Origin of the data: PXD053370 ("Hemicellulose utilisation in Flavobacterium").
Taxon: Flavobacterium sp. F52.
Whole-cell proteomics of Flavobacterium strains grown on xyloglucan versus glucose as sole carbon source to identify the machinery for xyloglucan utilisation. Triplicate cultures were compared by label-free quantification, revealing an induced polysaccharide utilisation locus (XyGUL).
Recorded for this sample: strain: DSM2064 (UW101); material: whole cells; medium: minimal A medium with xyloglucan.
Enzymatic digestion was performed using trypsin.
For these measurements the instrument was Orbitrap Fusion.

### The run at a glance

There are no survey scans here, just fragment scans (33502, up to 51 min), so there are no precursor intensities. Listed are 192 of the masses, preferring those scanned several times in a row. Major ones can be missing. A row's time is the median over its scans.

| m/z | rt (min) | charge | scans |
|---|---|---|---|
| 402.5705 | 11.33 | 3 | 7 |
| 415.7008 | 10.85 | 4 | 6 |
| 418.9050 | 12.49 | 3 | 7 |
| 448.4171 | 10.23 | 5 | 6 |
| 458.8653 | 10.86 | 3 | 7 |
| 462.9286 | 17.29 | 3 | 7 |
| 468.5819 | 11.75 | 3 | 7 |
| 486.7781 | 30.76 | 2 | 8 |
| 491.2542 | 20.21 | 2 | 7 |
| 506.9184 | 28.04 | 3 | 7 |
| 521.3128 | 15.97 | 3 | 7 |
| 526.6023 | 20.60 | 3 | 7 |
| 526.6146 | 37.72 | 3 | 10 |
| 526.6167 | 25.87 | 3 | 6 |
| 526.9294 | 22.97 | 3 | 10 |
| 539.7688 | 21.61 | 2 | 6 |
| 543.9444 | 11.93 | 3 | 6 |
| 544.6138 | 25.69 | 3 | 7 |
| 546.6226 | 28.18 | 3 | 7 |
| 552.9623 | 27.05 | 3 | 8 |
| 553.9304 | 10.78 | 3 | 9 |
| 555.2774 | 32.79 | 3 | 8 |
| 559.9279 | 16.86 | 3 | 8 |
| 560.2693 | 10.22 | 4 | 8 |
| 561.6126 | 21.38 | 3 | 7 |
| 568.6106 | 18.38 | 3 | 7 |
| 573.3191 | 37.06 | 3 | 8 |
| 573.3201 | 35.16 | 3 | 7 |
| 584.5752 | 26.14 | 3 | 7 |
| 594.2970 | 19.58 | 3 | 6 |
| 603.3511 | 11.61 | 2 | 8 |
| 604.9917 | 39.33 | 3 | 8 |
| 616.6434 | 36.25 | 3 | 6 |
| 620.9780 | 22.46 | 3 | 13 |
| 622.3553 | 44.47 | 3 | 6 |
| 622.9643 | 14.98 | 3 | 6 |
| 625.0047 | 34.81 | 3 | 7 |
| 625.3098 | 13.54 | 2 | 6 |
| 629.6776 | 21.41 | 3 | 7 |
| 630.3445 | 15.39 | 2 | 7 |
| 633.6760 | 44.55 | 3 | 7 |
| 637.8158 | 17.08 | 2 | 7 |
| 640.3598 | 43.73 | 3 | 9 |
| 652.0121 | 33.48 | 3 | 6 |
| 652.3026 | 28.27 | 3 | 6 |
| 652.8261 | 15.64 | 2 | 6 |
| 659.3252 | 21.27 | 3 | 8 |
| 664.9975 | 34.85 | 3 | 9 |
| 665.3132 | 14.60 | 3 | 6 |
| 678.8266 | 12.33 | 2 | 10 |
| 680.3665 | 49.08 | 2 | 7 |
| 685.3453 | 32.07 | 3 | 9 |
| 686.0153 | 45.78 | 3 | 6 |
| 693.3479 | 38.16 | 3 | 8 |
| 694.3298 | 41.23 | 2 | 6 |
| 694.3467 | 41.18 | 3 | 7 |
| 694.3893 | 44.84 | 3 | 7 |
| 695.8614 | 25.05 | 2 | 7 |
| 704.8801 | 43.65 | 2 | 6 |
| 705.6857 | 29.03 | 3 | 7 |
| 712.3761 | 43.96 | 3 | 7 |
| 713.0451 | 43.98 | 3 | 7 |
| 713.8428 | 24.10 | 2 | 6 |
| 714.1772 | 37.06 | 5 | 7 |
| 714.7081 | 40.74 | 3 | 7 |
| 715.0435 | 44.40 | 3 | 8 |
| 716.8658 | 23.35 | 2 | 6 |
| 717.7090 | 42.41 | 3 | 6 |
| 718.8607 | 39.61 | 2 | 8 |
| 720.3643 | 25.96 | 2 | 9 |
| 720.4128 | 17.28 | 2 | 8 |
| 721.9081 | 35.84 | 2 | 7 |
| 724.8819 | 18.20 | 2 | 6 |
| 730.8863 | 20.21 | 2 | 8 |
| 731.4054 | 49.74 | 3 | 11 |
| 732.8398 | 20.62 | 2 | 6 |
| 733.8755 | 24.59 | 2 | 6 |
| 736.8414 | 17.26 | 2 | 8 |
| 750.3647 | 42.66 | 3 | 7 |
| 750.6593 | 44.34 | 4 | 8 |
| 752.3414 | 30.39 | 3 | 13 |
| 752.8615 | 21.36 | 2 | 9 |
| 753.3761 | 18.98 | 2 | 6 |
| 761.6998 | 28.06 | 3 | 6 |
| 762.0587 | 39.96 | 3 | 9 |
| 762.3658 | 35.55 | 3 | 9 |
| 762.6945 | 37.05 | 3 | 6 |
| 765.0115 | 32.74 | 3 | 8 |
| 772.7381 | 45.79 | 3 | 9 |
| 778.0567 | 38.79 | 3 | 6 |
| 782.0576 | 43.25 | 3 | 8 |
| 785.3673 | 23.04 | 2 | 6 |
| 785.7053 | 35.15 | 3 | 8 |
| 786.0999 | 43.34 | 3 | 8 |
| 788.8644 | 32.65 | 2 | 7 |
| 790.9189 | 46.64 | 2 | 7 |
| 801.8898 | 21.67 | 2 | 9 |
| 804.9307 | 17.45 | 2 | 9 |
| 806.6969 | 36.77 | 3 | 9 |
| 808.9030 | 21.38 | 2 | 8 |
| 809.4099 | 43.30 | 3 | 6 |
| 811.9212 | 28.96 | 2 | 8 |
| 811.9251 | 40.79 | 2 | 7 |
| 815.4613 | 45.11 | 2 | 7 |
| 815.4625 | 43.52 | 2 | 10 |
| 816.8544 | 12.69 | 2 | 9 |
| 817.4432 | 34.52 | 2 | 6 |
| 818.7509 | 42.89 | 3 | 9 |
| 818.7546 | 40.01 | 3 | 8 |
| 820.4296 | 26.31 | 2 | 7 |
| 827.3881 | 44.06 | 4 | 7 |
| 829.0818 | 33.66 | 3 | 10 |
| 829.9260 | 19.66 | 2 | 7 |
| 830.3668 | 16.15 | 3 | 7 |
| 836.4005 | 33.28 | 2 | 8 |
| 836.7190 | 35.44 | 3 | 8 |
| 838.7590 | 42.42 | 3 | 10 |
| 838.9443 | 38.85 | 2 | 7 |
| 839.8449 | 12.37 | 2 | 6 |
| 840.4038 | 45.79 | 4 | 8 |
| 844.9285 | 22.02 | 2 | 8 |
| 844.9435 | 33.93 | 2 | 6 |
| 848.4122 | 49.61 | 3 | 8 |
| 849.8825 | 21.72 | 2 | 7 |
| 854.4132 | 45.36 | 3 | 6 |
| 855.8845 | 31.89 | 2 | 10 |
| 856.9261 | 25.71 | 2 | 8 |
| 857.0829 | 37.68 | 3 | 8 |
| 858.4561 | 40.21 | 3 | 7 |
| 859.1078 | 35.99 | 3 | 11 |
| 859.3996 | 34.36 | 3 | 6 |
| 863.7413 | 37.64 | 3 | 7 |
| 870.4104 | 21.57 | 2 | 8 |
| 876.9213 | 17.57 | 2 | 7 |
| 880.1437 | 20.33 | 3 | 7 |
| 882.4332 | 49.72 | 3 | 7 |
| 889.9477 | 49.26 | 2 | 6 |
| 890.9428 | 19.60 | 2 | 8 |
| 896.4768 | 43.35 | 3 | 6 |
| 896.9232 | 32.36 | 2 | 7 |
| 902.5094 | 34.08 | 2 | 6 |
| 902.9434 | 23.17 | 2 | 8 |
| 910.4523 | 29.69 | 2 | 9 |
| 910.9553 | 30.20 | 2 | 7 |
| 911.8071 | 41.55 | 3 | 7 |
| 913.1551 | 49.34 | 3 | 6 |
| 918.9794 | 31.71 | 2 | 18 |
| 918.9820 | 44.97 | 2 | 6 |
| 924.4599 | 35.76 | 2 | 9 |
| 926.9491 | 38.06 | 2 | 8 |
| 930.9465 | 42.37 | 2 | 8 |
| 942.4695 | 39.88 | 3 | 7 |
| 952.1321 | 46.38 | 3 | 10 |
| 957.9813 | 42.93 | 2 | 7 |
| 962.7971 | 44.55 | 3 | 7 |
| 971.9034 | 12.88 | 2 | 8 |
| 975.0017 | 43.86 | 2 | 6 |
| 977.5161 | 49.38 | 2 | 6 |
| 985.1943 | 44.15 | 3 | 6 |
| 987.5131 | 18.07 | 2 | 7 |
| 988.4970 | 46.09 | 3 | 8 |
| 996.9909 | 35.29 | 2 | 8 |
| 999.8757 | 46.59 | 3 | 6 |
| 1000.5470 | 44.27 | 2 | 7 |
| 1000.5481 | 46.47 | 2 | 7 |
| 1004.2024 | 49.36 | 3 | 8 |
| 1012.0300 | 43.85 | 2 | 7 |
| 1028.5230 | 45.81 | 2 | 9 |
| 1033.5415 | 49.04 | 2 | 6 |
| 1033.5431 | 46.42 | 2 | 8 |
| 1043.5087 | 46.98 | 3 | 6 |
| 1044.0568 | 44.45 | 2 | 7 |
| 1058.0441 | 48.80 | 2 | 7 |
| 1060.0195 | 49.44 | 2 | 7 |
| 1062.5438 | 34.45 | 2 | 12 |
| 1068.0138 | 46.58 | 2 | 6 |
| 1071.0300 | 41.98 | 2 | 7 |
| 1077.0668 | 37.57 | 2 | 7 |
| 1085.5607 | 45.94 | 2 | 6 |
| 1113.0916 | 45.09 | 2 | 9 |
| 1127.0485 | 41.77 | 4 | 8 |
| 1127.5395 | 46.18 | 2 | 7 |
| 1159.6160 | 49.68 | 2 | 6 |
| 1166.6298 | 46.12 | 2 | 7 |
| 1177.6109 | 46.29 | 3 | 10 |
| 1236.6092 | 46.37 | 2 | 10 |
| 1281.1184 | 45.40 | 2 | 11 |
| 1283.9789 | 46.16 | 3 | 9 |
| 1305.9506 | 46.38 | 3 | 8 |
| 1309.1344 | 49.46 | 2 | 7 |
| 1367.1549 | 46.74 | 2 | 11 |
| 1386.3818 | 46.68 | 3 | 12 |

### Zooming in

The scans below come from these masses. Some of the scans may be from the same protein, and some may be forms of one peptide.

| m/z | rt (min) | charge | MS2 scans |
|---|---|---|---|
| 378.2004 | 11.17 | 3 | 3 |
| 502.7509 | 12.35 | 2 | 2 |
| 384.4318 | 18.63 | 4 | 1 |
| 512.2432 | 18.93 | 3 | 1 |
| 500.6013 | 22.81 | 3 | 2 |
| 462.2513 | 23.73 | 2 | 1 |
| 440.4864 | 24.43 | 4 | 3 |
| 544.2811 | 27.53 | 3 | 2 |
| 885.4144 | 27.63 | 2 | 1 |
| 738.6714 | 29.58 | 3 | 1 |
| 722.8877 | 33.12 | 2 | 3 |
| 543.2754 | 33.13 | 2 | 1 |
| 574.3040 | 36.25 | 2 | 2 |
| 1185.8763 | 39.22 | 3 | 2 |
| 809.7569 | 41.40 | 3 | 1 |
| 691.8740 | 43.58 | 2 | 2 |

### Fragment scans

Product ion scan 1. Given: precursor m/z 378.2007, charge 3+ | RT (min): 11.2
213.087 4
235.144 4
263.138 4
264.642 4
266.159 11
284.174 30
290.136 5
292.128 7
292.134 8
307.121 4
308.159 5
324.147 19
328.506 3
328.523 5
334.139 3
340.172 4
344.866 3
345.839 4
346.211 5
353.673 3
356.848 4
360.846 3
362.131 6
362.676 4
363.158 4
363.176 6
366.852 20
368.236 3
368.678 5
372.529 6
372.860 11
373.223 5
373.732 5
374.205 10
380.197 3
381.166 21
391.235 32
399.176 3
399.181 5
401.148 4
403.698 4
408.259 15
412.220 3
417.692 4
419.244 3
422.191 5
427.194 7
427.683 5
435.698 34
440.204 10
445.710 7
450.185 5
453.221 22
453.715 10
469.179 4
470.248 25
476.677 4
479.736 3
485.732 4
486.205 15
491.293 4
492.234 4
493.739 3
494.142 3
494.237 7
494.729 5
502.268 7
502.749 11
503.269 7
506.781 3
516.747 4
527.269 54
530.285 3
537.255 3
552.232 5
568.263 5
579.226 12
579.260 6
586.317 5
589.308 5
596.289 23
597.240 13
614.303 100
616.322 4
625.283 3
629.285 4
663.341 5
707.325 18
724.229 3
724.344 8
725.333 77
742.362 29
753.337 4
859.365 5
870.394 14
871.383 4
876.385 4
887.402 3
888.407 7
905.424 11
Rank 1: KVYQSGWHK, 0.99
Source protein: Alpha-xylosidase (yicI_1, A0AAC9D1D9, Flavobacterium anhuiense)
Assignments: 284.174 y2+, 470.248 y3+, 527.269 y4+, 614.303 y5+, 742.362 y6+, 905.424 y7+, 453.221 y7++, 502.749 y8++, 391.235 b3+, 663.341 b6+, 493.739 b8++, 266.159 y2-H2O+, 596.289 y5-H2O+, 724.344 y6-H2O+, 725.333 y6-NH3+, 362.676 y6-H2O++, 363.176 y6-NH3++, 887.402 y7-H2O+, 888.407 y7-NH3+, 494.237 y8-NH3++, 373.223 b3-H2O+, 374.205 b3-NH3+, 502.268 b4-NH3+, 589.308 b5-NH3+, 372.529 parent-NH3+++, 235.144 int VY-CO, 263.138 int VY, 292.128 int YQ, 324.147 int WH, 381.166 int GWH

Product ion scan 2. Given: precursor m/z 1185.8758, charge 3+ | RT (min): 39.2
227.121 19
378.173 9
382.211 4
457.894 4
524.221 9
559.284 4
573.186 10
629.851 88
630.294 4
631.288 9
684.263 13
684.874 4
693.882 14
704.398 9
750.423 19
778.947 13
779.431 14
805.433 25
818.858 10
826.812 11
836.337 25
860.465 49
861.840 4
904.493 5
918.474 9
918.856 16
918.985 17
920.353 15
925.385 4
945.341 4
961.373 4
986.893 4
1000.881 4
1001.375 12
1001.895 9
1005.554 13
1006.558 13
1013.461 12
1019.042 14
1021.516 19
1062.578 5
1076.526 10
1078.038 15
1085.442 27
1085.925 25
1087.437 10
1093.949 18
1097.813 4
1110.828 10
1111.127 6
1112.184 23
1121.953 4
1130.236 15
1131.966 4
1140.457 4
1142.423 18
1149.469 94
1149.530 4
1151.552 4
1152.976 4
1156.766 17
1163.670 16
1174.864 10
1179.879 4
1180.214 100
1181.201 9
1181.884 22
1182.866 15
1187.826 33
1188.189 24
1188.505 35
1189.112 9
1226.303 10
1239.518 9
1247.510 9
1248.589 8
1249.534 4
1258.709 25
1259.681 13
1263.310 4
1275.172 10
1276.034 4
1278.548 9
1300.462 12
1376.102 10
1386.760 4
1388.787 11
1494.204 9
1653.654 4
Rank 1: GQGYYDNYKEDADMADYGLQPVGTVTTTDLVR, 0.90
Assignments: 704.398 y6+, 805.433 y7+, 904.493 y8+, 1005.554 y9+, 1062.578 y10+, 1258.709 y12+, 629.851 y12++, 1386.760 y13+, 693.882 y13++, 750.423 y14++, 778.947 y15++, 860.465 y16++, 1076.526 y20++, 1494.204 y27++, 684.263 b6+, 961.373 b8+, 918.856 b16++, 1085.442 b19++, 1149.469 b20++, 1247.510 b22++, 1276.034 b23++, 1376.102 b25++, 684.874 y13-H2O++, 1140.457 b20-H2O++, 1179.879 parent-H2O+++, 1180.214 parent-NH3+++, 382.211 int QPVG, 1006.558 y9+ M+1

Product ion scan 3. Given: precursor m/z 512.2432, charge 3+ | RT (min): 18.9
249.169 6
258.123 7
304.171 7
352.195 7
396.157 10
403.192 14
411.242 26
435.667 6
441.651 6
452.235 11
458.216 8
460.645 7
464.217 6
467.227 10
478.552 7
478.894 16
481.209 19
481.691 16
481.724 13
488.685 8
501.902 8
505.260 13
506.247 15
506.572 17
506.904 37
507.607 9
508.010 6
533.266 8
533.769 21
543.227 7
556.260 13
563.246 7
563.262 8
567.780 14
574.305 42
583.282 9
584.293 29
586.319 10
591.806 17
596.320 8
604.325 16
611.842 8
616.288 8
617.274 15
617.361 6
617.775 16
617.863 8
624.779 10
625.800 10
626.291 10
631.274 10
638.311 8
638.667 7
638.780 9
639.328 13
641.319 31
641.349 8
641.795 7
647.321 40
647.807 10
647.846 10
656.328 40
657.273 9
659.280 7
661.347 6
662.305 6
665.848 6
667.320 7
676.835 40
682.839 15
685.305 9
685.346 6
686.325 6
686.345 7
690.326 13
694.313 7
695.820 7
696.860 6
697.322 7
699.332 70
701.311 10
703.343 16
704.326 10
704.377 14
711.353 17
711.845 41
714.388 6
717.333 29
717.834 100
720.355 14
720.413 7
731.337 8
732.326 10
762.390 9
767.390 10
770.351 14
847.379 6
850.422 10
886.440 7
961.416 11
Rank 1: HFRDEFEYHVR, 0.99
Source protein: NADH-quinone oxidoreductase subunit F (SAMN02927916_0702, A0ABY0L8Y9, Flavobacterium anhuiense)
Assignments: 411.242 y3+, 574.305 y4+, 703.343 y5+, 850.422 y6+, 625.800 y9++, 699.332 y10++, 556.260 b4+, 685.305 b5+, 961.416 b7+, 481.209 b7++, 631.274 b9++, 685.346 y5-H2O+, 686.325 y5-NH3+, 481.724 y7-NH3++, 617.274 y9-NH3++, 690.326 y10-H2O++, 506.247 parent-H2O+++, 506.572 parent-NH3+++, 617.775 y9-NH3++ M+1

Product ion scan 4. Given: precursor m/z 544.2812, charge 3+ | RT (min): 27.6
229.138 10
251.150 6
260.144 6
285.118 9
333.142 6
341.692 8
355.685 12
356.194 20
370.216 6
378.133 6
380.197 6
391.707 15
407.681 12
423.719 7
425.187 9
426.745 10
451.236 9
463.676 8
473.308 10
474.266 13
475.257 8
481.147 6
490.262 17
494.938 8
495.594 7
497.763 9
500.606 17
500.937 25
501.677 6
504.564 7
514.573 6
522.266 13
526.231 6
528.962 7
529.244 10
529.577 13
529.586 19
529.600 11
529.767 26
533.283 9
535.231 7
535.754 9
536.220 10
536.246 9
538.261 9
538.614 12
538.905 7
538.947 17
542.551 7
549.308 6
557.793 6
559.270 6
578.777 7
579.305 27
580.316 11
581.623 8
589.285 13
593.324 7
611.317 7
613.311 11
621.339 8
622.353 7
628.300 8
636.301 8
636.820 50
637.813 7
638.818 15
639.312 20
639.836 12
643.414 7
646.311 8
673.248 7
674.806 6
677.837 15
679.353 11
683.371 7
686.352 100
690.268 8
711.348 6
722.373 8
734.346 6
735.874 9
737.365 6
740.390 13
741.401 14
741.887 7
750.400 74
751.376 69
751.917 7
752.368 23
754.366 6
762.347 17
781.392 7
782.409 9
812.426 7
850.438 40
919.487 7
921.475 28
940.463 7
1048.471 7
Rank 1: MKVDVHAVNFTVDR, 0.99
Source protein: Sigma 54 modulation protein/ribosomal protein S30EA (yvyD, A0A1G5KGU1, Flavobacterium anhuiense)
Assignments: 490.262 y4+, 751.376 y6+, 850.438 y7+, 921.475 y8+, 529.767 y9++, 579.305 y10++, 636.820 y11++, 686.352 y12++, 750.400 y13++, 260.144 b2+, 355.685 b6++, 781.392 b7+, 497.763 b9++, 734.346 y6-NH3+, 628.300 y11-NH3++, 677.837 y12-NH3++, 741.401 y13-H2O++, 741.887 y13-NH3++, 613.311 b11-NH3++, 538.614 parent-NH3+++, 538.947 parent-NH3+++ M+1

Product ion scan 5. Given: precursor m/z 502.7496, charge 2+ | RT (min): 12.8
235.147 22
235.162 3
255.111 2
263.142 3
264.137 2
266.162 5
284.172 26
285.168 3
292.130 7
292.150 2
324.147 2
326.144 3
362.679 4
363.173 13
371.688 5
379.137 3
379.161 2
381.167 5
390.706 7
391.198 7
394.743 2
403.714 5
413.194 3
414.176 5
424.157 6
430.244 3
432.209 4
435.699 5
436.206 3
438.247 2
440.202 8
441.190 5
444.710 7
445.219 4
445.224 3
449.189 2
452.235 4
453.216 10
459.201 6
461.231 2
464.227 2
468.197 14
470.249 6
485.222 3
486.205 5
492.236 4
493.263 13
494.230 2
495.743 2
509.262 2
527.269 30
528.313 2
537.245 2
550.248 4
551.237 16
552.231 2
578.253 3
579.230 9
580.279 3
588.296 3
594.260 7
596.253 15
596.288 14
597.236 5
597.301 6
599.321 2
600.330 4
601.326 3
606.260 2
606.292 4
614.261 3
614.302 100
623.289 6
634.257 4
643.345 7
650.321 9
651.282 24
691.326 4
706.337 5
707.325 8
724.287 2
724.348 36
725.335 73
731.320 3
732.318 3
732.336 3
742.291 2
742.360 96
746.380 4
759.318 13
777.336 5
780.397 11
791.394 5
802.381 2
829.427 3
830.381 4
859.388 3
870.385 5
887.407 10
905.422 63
Relative to scan 1, the neutral mass is about 128.10 Da lighter. Shared peaks include scan 1's y2+, y3+, y4+, y5+, y6+, y7+ and y7++. Moved by the same mass: that scan's b3+ to 263.142 (b2+ here).
Rank 1: VYQSGWHK, 0.99
Source protein: Alpha-xylosidase (yicI_1, A0AAC9D1D9, Flavobacterium anhuiense)
Assignments: 284.172 y2+, 470.249 y3+, 527.269 y4+, 264.137 y4++, 614.302 y5+, 742.360 y6+, 371.688 y6++, 905.422 y7+, 453.216 y7++, 263.142 b2+, 391.198 b3+, 266.162 y2-H2O+, 452.235 y3-H2O+, 509.262 y4-H2O+, 596.288 y5-H2O+, 724.348 y6-H2O+, 725.335 y6-NH3+, 362.679 y6-H2O++, 363.173 y6-NH3++, 887.407 y7-H2O+, 494.230 parent-NH3++, 292.130 int YQ, 324.147 int WH, 379.161 int YQS, 381.167 int GWH, 468.197 int SGWH

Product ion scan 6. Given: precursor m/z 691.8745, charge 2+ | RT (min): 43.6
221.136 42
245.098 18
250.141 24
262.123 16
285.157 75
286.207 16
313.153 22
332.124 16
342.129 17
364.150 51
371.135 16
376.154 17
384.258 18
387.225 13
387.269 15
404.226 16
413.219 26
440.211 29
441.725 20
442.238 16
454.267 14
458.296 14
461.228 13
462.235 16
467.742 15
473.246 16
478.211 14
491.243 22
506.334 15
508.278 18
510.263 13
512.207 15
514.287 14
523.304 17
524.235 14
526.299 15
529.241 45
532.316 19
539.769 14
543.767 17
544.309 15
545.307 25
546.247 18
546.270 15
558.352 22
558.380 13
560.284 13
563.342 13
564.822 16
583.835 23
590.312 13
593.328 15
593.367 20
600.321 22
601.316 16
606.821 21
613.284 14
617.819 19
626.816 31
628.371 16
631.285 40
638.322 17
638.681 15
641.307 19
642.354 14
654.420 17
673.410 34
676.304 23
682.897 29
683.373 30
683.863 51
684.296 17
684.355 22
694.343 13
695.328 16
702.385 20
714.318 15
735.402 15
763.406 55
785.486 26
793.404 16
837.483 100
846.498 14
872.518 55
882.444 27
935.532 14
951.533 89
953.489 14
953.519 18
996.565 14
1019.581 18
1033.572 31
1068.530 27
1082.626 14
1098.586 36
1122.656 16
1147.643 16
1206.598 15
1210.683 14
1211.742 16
Rank 1: LGNFNFPFSVLK, 0.90
Assignments: 593.367 y5+, 837.483 y7+, 951.533 y8+, 606.821 y10++, 285.157 b3+, 546.270 b5+, 626.816 y11-NH3++, 529.241 b5-NH3+, 676.304 b6-NH3+, 683.373 parent-NH3++

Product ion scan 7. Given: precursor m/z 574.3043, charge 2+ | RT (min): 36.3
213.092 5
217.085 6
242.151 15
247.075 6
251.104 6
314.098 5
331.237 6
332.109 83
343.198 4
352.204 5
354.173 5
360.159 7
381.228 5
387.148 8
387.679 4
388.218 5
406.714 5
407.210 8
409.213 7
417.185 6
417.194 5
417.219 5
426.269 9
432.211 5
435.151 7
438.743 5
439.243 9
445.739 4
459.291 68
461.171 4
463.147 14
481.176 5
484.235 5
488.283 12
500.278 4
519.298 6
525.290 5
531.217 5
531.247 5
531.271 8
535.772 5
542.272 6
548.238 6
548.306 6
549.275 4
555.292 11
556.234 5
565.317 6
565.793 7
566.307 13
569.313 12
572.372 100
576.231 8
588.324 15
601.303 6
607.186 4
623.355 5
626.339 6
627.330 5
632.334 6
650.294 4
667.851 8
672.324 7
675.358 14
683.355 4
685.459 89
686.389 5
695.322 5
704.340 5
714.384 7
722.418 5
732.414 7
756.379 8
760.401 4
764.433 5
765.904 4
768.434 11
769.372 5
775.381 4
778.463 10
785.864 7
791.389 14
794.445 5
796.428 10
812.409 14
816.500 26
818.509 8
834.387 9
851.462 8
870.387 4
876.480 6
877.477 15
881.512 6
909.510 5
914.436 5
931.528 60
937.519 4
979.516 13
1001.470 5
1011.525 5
Rank 1: SEDMILGALAK, 0.99
Assignments: 331.237 y3+, 459.291 y5+, 572.372 y6+, 685.459 y7+, 816.500 y8+, 931.528 y9+, 217.085 b2+, 332.109 b3+, 463.147 b4+, 576.231 b5+, 314.098 b3-H2O+, 435.151 a4+, 548.238 a5+, 565.793 parent-NH3++, 242.151 int LGA, 247.075 int DM, 360.159 int DMI

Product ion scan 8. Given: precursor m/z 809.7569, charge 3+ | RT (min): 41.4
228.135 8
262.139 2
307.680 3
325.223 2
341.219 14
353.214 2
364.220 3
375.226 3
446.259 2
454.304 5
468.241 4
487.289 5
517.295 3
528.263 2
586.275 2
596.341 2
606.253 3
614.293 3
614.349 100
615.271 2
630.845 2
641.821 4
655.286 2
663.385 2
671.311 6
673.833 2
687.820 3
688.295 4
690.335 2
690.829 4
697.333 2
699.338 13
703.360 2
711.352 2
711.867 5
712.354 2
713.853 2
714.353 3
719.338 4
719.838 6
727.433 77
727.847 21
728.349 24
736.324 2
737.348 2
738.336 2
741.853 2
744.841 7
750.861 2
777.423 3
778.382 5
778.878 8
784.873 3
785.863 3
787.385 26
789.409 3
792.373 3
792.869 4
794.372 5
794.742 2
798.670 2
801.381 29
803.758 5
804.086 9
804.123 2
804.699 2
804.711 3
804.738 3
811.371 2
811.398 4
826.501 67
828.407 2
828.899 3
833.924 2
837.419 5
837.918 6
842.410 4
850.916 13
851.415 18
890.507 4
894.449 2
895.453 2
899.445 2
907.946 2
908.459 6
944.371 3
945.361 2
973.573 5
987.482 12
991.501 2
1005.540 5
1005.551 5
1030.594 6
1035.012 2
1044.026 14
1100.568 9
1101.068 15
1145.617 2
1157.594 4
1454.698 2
Rank 1: INIIGEHIDYNDGFVLPAAIDK, 0.99
Assignments: 262.139 y2+, 375.226 y3+, 446.259 y4+, 517.295 y5+, 614.349 y6+, 307.680 y6++, 727.433 y7+, 364.220 y7++, 826.501 y8+, 973.573 y9+, 487.289 y9++, 1030.594 y10+, 1145.617 y11+, 711.867 y13++, 894.449 y16++, 987.482 y18++, 1044.026 y19++, 1100.568 y20++, 1157.594 y21++, 228.135 b2+, 341.219 b3+, 454.304 b4+, 777.423 b7+, 890.507 b8+, 1005.540 b9+, 641.821 b11++, 699.338 b12++, 1454.698 b13+, 727.847 b13++, 801.381 b14++, 850.916 b15++, 991.501 b18++, 596.341 y6-H2O+, 703.360 y13-NH3++, 1035.012 y19-H2O++, 690.335 b12-H2O++, 690.829 b12-NH3++, 719.338 b13-NH3++, 792.373 b14-H2O++, 792.869 b14-NH3++, 842.410 b15-NH3++, 803.758 parent-H2O+++, 804.086 parent-NH3+++, 468.241 int PAAID, 719.838 b13-NH3++ M+1, 728.349 b13++ M+1, 851.415 b15++ M+1, 1101.068 y20++ M+1

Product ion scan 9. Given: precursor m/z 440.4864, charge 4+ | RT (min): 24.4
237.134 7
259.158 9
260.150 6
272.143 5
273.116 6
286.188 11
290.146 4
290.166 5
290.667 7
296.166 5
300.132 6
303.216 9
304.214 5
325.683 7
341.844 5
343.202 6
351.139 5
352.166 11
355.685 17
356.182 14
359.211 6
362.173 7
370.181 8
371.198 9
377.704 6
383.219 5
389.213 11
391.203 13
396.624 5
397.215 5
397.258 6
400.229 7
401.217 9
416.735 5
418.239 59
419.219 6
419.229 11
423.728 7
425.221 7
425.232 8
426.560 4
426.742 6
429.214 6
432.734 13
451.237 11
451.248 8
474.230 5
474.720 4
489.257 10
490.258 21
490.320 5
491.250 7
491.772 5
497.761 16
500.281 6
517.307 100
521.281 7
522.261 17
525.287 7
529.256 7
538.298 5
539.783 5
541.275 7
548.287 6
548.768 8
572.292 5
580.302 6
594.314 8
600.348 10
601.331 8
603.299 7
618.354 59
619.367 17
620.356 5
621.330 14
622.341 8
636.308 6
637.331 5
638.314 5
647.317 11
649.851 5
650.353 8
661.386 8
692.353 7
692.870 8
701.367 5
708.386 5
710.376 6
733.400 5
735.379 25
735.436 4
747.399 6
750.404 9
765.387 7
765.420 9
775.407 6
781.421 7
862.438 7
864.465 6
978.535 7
Relative to scan 4, the neutral mass is about 128.09 Da heavier. The peaks in common include that scan's b6++ and b9++. Moved by the same mass, divided by the ion's charge: that scan's y4+ to 618.354 (y5+ here), y7+ to 978.535 (y8+ here), y12++ to 750.404 (y13++ here).
Rank 1: MKVDVHAVNFTVDRK, 0.99
Source protein: Sigma 54 modulation protein/ribosomal protein S30EA (yvyD, A0A1G5KGU1, Flavobacterium anhuiense)
Assignments: 303.216 y2+, 418.239 y3+, 517.307 y4+, 259.158 y4++, 618.354 y5+, 765.420 y6+, 383.219 y6++, 978.535 y8+, 525.287 y9++, 750.404 y13++, 359.211 b3+, 474.230 b4+, 710.376 b6+, 355.685 b6++, 391.203 b7++, 497.761 b9++, 286.188 y2-NH3+, 400.229 y3-H2O+, 401.217 y3-NH3+, 500.281 y4-NH3+, 600.348 y5-H2O+, 601.331 y5-NH3+, 862.438 y7-NH3+, 692.353 b6-H2O+, 489.257 b9-NH3++, 237.134 int VH

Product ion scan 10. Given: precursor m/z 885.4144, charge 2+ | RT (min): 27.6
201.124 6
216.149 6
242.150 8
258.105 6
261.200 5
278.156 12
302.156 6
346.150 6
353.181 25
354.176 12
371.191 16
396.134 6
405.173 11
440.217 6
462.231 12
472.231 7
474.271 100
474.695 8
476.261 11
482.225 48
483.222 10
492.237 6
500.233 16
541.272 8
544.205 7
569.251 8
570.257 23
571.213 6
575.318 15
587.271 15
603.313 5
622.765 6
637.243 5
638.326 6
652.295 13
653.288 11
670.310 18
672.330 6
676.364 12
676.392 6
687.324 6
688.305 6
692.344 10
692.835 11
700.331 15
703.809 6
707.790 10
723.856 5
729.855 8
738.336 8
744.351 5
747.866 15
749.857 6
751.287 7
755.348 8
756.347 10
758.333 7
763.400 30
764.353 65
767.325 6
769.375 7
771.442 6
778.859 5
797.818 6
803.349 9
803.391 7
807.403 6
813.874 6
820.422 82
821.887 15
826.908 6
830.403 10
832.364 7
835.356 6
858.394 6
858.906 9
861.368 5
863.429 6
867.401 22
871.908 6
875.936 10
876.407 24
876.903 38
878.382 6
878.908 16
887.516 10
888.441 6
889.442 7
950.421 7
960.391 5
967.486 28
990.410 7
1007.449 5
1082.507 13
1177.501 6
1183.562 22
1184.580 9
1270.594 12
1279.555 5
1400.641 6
Rank 1: ELQESTDFGSTTPVMK, 0.99
Assignments: 278.156 y2+, 474.271 y4+, 575.318 y5+, 676.364 y6+, 763.400 y7+, 820.422 y8+, 967.486 y9+, 1082.507 y10+, 1183.562 y11+, 1270.594 y12+, 700.331 y13++, 764.353 y14++, 371.191 b3+, 500.233 b4+, 587.271 b5+, 688.305 b6+, 803.349 b7+, 950.421 b8+, 1007.449 b9+, 803.391 y8-NH3+, 755.348 y14-H2O++, 353.181 b3-H2O+, 482.225 b4-H2O+, 569.251 b5-H2O+, 670.310 b6-H2O+, 990.410 b9-NH3+, 1177.501 b11-H2O+, 1279.555 b12-NH3+, 876.407 parent-H2O++, 876.903 parent-NH3++, 242.150 int LQ

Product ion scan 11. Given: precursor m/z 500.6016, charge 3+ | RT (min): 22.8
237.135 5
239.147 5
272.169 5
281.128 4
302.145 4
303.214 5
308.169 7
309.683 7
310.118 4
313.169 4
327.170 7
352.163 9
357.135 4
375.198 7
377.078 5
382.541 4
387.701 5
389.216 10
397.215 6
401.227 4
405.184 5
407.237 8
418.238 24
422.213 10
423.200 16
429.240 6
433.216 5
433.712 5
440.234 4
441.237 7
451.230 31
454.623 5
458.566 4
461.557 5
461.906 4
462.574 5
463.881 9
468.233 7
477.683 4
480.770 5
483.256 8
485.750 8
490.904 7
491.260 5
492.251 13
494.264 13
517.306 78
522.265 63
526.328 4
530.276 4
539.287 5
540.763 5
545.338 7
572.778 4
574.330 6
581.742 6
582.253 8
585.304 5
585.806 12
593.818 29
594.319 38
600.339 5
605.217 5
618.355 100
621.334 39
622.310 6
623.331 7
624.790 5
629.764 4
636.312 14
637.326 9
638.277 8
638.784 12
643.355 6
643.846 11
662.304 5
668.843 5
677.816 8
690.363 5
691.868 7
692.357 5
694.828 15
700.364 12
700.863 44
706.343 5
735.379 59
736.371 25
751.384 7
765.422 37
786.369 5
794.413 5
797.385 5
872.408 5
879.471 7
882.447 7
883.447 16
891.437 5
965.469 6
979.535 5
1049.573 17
Relative to scan 9, this peptide measures about 259.13 Da lighter. The peaks in common include that scan's y2+, y3+, y4+, y5+ and y6+.
Rank 1: VDVHAVNFTVDRK, 0.99
Source protein: Sigma 54 modulation protein/ribosomal protein S30EA (yvyD, A0A1G5KGU1, Flavobacterium anhuiense)
Assignments: 303.214 y2+, 418.238 y3+, 517.306 y4+, 618.355 y5+, 309.683 y5++, 765.422 y6+, 879.471 y7+, 440.234 y7++, 1049.573 y9+, 593.818 y10++, 643.355 y11++, 429.240 y11+++, 700.863 y12++, 451.230 b4+, 522.265 b5+, 621.334 b6+, 735.379 b7+, 882.447 b8+, 492.251 b9++, 600.339 y5-H2O+, 480.770 y8-H2O++, 585.304 y10-NH3++, 691.868 y12-H2O++, 692.357 y12-NH3++, 433.216 b4-H2O+, 965.469 b9-H2O+, 668.843 b12-NH3++, 237.135 int VH, 308.169 int VHA, 352.163 int DVH, 407.237 int VHAV, 422.213 int HAVN, 423.200 int DVHA, 594.319 y10++ M+1

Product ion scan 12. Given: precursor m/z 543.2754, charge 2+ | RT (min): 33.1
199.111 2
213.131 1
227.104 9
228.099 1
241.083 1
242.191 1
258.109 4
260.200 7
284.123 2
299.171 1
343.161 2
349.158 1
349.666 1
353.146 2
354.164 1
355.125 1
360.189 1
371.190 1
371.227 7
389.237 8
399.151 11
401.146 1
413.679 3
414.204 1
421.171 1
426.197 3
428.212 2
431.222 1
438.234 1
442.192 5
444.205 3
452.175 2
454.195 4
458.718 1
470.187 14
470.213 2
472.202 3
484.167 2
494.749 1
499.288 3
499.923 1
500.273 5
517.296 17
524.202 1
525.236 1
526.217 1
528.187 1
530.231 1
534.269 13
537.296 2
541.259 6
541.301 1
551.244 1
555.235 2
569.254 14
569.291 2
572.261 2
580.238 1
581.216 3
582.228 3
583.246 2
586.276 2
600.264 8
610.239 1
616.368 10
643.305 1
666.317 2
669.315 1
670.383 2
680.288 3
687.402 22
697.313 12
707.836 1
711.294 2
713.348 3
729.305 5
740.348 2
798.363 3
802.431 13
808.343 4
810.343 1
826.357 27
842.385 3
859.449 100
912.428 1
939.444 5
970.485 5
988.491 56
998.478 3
Rank 1: PEGDAVQEIK, 0.99
Source protein: Alpha-xylosidase (yicI_1, A0AAC9D1D9, Flavobacterium anhuiense)
Assignments: 260.200 y2+, 389.237 y3+, 517.296 y4+, 616.368 y5+, 687.402 y6+, 802.431 y7+, 859.449 y8+, 988.491 y9+, 494.749 y9++, 227.104 b2+, 284.123 b3+, 399.151 b4+, 470.187 b5+, 569.254 b6+, 697.313 b7+, 826.357 b8+, 939.444 b9+, 371.227 y3-H2O+, 499.288 y4-H2O+, 500.273 y4-NH3+, 670.383 y6-NH3+, 970.485 y9-H2O+, 452.175 b5-H2O+, 551.244 b6-H2O+, 680.288 b7-NH3+, 808.343 b8-H2O+, 442.192 a5+, 541.259 a6+, 669.315 a7+, 798.363 a8+, 534.269 parent-H2O++, 258.109 int QE, 299.171 int AVQ, 343.161 int GDAV, 371.190 int QEI, 428.212 int AVQE

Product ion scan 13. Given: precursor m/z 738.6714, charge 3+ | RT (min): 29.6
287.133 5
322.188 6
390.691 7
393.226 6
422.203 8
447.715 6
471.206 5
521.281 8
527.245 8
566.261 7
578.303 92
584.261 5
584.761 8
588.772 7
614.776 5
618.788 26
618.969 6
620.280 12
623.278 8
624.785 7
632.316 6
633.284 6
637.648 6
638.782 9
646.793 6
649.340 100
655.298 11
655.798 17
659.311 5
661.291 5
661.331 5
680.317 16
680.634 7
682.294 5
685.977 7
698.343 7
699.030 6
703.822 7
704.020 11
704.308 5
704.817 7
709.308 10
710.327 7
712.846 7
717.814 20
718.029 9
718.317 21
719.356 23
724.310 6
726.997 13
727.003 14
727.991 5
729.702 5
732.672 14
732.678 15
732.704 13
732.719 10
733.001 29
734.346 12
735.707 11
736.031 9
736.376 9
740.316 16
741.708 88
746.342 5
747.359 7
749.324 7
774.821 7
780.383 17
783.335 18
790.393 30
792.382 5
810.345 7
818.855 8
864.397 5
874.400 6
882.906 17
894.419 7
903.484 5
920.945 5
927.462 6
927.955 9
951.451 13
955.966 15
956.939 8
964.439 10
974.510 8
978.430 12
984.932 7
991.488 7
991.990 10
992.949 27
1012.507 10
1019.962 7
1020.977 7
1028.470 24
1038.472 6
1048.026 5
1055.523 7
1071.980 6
Rank 1: ASAGYYDHLPTSGNMAGQAFR, 0.99
Assignments: 322.188 y2+, 393.226 y3+, 521.281 y4+, 578.303 y5+, 649.340 y6+, 780.383 y7+, 390.691 y7++, 894.419 y8+, 447.715 y8++, 951.451 y9+, 1038.472 y10+, 618.788 y12++, 882.906 y16++, 964.439 y17++, 992.949 y18++, 1028.470 y19++, 685.977 y19+++, 1071.980 y20++, 287.133 b4+, 978.430 b9+, 588.772 b11++, 717.814 b14++, 783.335 b15++, 818.855 b16++, 632.316 y6-NH3+, 874.400 y16-NH3++, 1019.962 y19-NH3++, 623.278 b12-H2O++, 709.308 b14-NH3++, 774.821 b15-NH3++, 810.345 b16-NH3++, 732.672 parent-H2O+++, 733.001 parent-NH3+++, 718.317 b14++ M+1

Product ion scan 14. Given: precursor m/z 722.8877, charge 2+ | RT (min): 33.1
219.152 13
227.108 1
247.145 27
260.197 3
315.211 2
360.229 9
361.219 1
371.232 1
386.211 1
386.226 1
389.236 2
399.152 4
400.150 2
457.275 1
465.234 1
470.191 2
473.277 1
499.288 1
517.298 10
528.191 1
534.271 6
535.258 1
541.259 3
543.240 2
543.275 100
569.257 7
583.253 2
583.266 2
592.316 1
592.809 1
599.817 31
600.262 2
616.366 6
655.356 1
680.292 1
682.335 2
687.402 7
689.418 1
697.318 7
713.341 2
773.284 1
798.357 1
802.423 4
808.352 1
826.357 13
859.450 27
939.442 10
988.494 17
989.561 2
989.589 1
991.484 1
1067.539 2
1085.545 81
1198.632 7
Against scan 12, this peptide measures about 359.22 Da heavier. Recurring here: that scan's y2+, y3+, y4+, y5+, y6+, y7+, y8+ and y9+.
Rank 1: VFLPEGDAVQEIK, 0.99
Source protein: Alpha-xylosidase (yicI_1, A0AAC9D1D9, Flavobacterium anhuiense)
Assignments: 260.197 y2+, 389.236 y3+, 517.298 y4+, 616.366 y5+, 687.402 y6+, 802.423 y7+, 859.450 y8+, 988.494 y9+, 1085.545 y10+, 543.275 y10++, 1198.632 y11+, 599.817 y11++, 247.145 b2+, 360.229 b3+, 457.275 b4+, 371.232 y3-H2O+, 499.288 y4-H2O+, 1067.539 y10-H2O+, 534.271 y10-H2O++, 219.152 a2+, 399.152 int PEGD, 470.191 int PEGDA, 569.257 int PEGDAV

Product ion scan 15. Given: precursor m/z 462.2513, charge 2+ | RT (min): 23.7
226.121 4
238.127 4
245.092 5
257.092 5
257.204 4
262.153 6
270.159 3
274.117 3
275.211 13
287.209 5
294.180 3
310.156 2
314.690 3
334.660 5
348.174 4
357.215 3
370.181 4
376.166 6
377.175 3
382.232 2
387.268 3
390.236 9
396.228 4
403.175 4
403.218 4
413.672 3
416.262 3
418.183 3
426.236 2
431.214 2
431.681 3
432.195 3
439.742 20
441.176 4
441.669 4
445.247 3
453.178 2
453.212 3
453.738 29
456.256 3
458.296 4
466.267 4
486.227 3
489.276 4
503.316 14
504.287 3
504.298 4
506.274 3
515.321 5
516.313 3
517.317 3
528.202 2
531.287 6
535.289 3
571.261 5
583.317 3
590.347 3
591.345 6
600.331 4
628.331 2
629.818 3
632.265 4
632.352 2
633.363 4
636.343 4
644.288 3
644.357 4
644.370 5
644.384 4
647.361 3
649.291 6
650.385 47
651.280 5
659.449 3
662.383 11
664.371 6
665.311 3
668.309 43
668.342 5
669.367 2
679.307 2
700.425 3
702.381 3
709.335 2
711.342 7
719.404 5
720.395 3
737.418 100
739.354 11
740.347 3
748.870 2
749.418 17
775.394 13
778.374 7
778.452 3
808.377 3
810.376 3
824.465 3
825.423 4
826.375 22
Rank 1: WSFIDKK, 0.99
Source protein: NADH-quinone oxidoreductase subunit F (SAMN02927916_0702, A0ABY0L8Y9, Flavobacterium anhuiense)
Assignments: 275.211 y2+, 390.236 y3+, 503.316 y4+, 650.385 y5+, 737.418 y6+, 274.117 b2+, 649.291 b5+, 633.363 y5-NH3+, 719.404 y6-H2O+, 720.395 y6-NH3+, 403.175 b3-H2O+, 453.738 parent-NH3++

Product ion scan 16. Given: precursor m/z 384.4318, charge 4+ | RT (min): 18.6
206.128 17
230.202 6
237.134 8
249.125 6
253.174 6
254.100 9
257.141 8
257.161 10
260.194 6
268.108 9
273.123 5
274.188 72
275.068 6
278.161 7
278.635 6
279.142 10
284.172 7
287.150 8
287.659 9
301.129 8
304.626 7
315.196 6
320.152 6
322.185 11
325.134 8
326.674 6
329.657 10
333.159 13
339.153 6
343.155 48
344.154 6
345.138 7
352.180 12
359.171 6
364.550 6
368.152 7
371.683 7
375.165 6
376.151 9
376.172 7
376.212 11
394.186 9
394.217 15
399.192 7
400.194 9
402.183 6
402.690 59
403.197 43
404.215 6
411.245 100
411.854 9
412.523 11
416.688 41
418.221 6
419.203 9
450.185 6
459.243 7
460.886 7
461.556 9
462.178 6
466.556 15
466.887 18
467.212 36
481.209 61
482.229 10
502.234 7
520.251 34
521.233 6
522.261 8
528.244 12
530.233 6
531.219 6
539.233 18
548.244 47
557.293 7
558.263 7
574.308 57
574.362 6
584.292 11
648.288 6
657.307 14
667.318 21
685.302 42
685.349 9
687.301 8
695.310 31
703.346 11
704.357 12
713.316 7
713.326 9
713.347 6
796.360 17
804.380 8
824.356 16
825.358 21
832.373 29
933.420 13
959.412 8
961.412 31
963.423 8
The same neutral mass as scan 3, at another charge and at about the same time. The peaks in common include that scan's b5+, b7+, b7++, y3+, y4+ and y5+.
Rank 1: HFRDEFEYHVR, 0.90
Source protein: NADH-quinone oxidoreductase subunit F (SAMN02927916_0702, A0ABY0L8Y9, Flavobacterium anhuiense)
Assignments: 274.188 y2+, 411.245 y3+, 206.128 y3++, 574.308 y4+, 287.659 y4++, 703.346 y5+, 352.180 y5++, 466.556 y10+++, 278.635 b4++, 685.302 b5+, 343.155 b5++, 832.373 b6+, 416.688 b6++, 961.412 b7+, 481.209 b7++, 257.161 y2-NH3+, 394.217 y3-NH3+, 279.142 y4-NH3++, 685.349 y5-H2O+, 539.233 b4-NH3+, 257.141 a2+, 657.307 a5+, 804.380 a6+, 933.420 a7+, 237.134 int HV, 301.129 int YH, 400.194 int YHV, 419.203 int FRD, 548.244 int FRDE, 466.887 y10+++ M+1

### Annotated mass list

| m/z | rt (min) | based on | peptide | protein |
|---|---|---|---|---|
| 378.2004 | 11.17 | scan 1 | KVYQSGWHK | Alpha-xylosidase (A0AAC9D1D9) |
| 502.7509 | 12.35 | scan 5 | VYQSGWHK | Alpha-xylosidase (A0AAC9D1D9) |
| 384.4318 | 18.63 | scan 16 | HFRDEFEYHVR | NADH-quinone oxidoreductase subunit F (A0ABY0L8Y9) |
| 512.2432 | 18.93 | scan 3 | HFRDEFEYHVR | NADH-quinone oxidoreductase subunit F (A0ABY0L8Y9) |
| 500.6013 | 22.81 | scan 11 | VDVHAVNFTVDRK | yvyD |
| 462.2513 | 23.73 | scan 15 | WSFIDKK | NADH-quinone oxidoreductase subunit F (A0ABY0L8Y9) |
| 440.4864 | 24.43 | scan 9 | MKVDVHAVNFTVDRK | yvyD |
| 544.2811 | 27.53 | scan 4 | MKVDVHAVNFTVDR | yvyD |
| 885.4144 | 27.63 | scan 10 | ELQESTDFGSTTPVMK | - |
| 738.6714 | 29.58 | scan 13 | ASAGYYDHLPTSGNMAGQAFR | - |
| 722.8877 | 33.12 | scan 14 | VFLPEGDAVQEIK | Alpha-xylosidase (A0AAC9D1D9) |
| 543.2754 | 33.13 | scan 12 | PEGDAVQEIK | Alpha-xylosidase (A0AAC9D1D9) |
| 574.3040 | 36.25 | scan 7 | SEDMILGALAK | - |
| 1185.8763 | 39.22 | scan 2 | GQGYYDNYKEDADMADYGLQPVGTVTTTDLVR | - |
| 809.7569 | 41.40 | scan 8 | INIIGEHIDYNDGFVLPAAIDK | - |
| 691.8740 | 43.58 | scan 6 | LGNFNFPFSVLK | - |

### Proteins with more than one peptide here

- Scans 1, 5, 12 and 14: 4 peptides of Alpha-xylosidase (yicI_1, A0AAC9D1D9, Flavobacterium anhuiense). These scans cover residues 700-708 and 760-772 of its 799 residues.
- Scans 3, 15 and 16: 2 peptides of NADH-quinone oxidoreductase subunit F (SAMN02927916_0702, A0ABY0L8Y9, Flavobacterium anhuiense). These scans cover residues 65-71 and 417-427 of its 456 residues.
- Scans 4, 9 and 11: 3 peptides of Sigma 54 modulation protein/ribosomal protein S30EA (yvyD, A0A1G5KGU1, Flavobacterium anhuiense). These scans cover residues 1-15 of its 100 residues.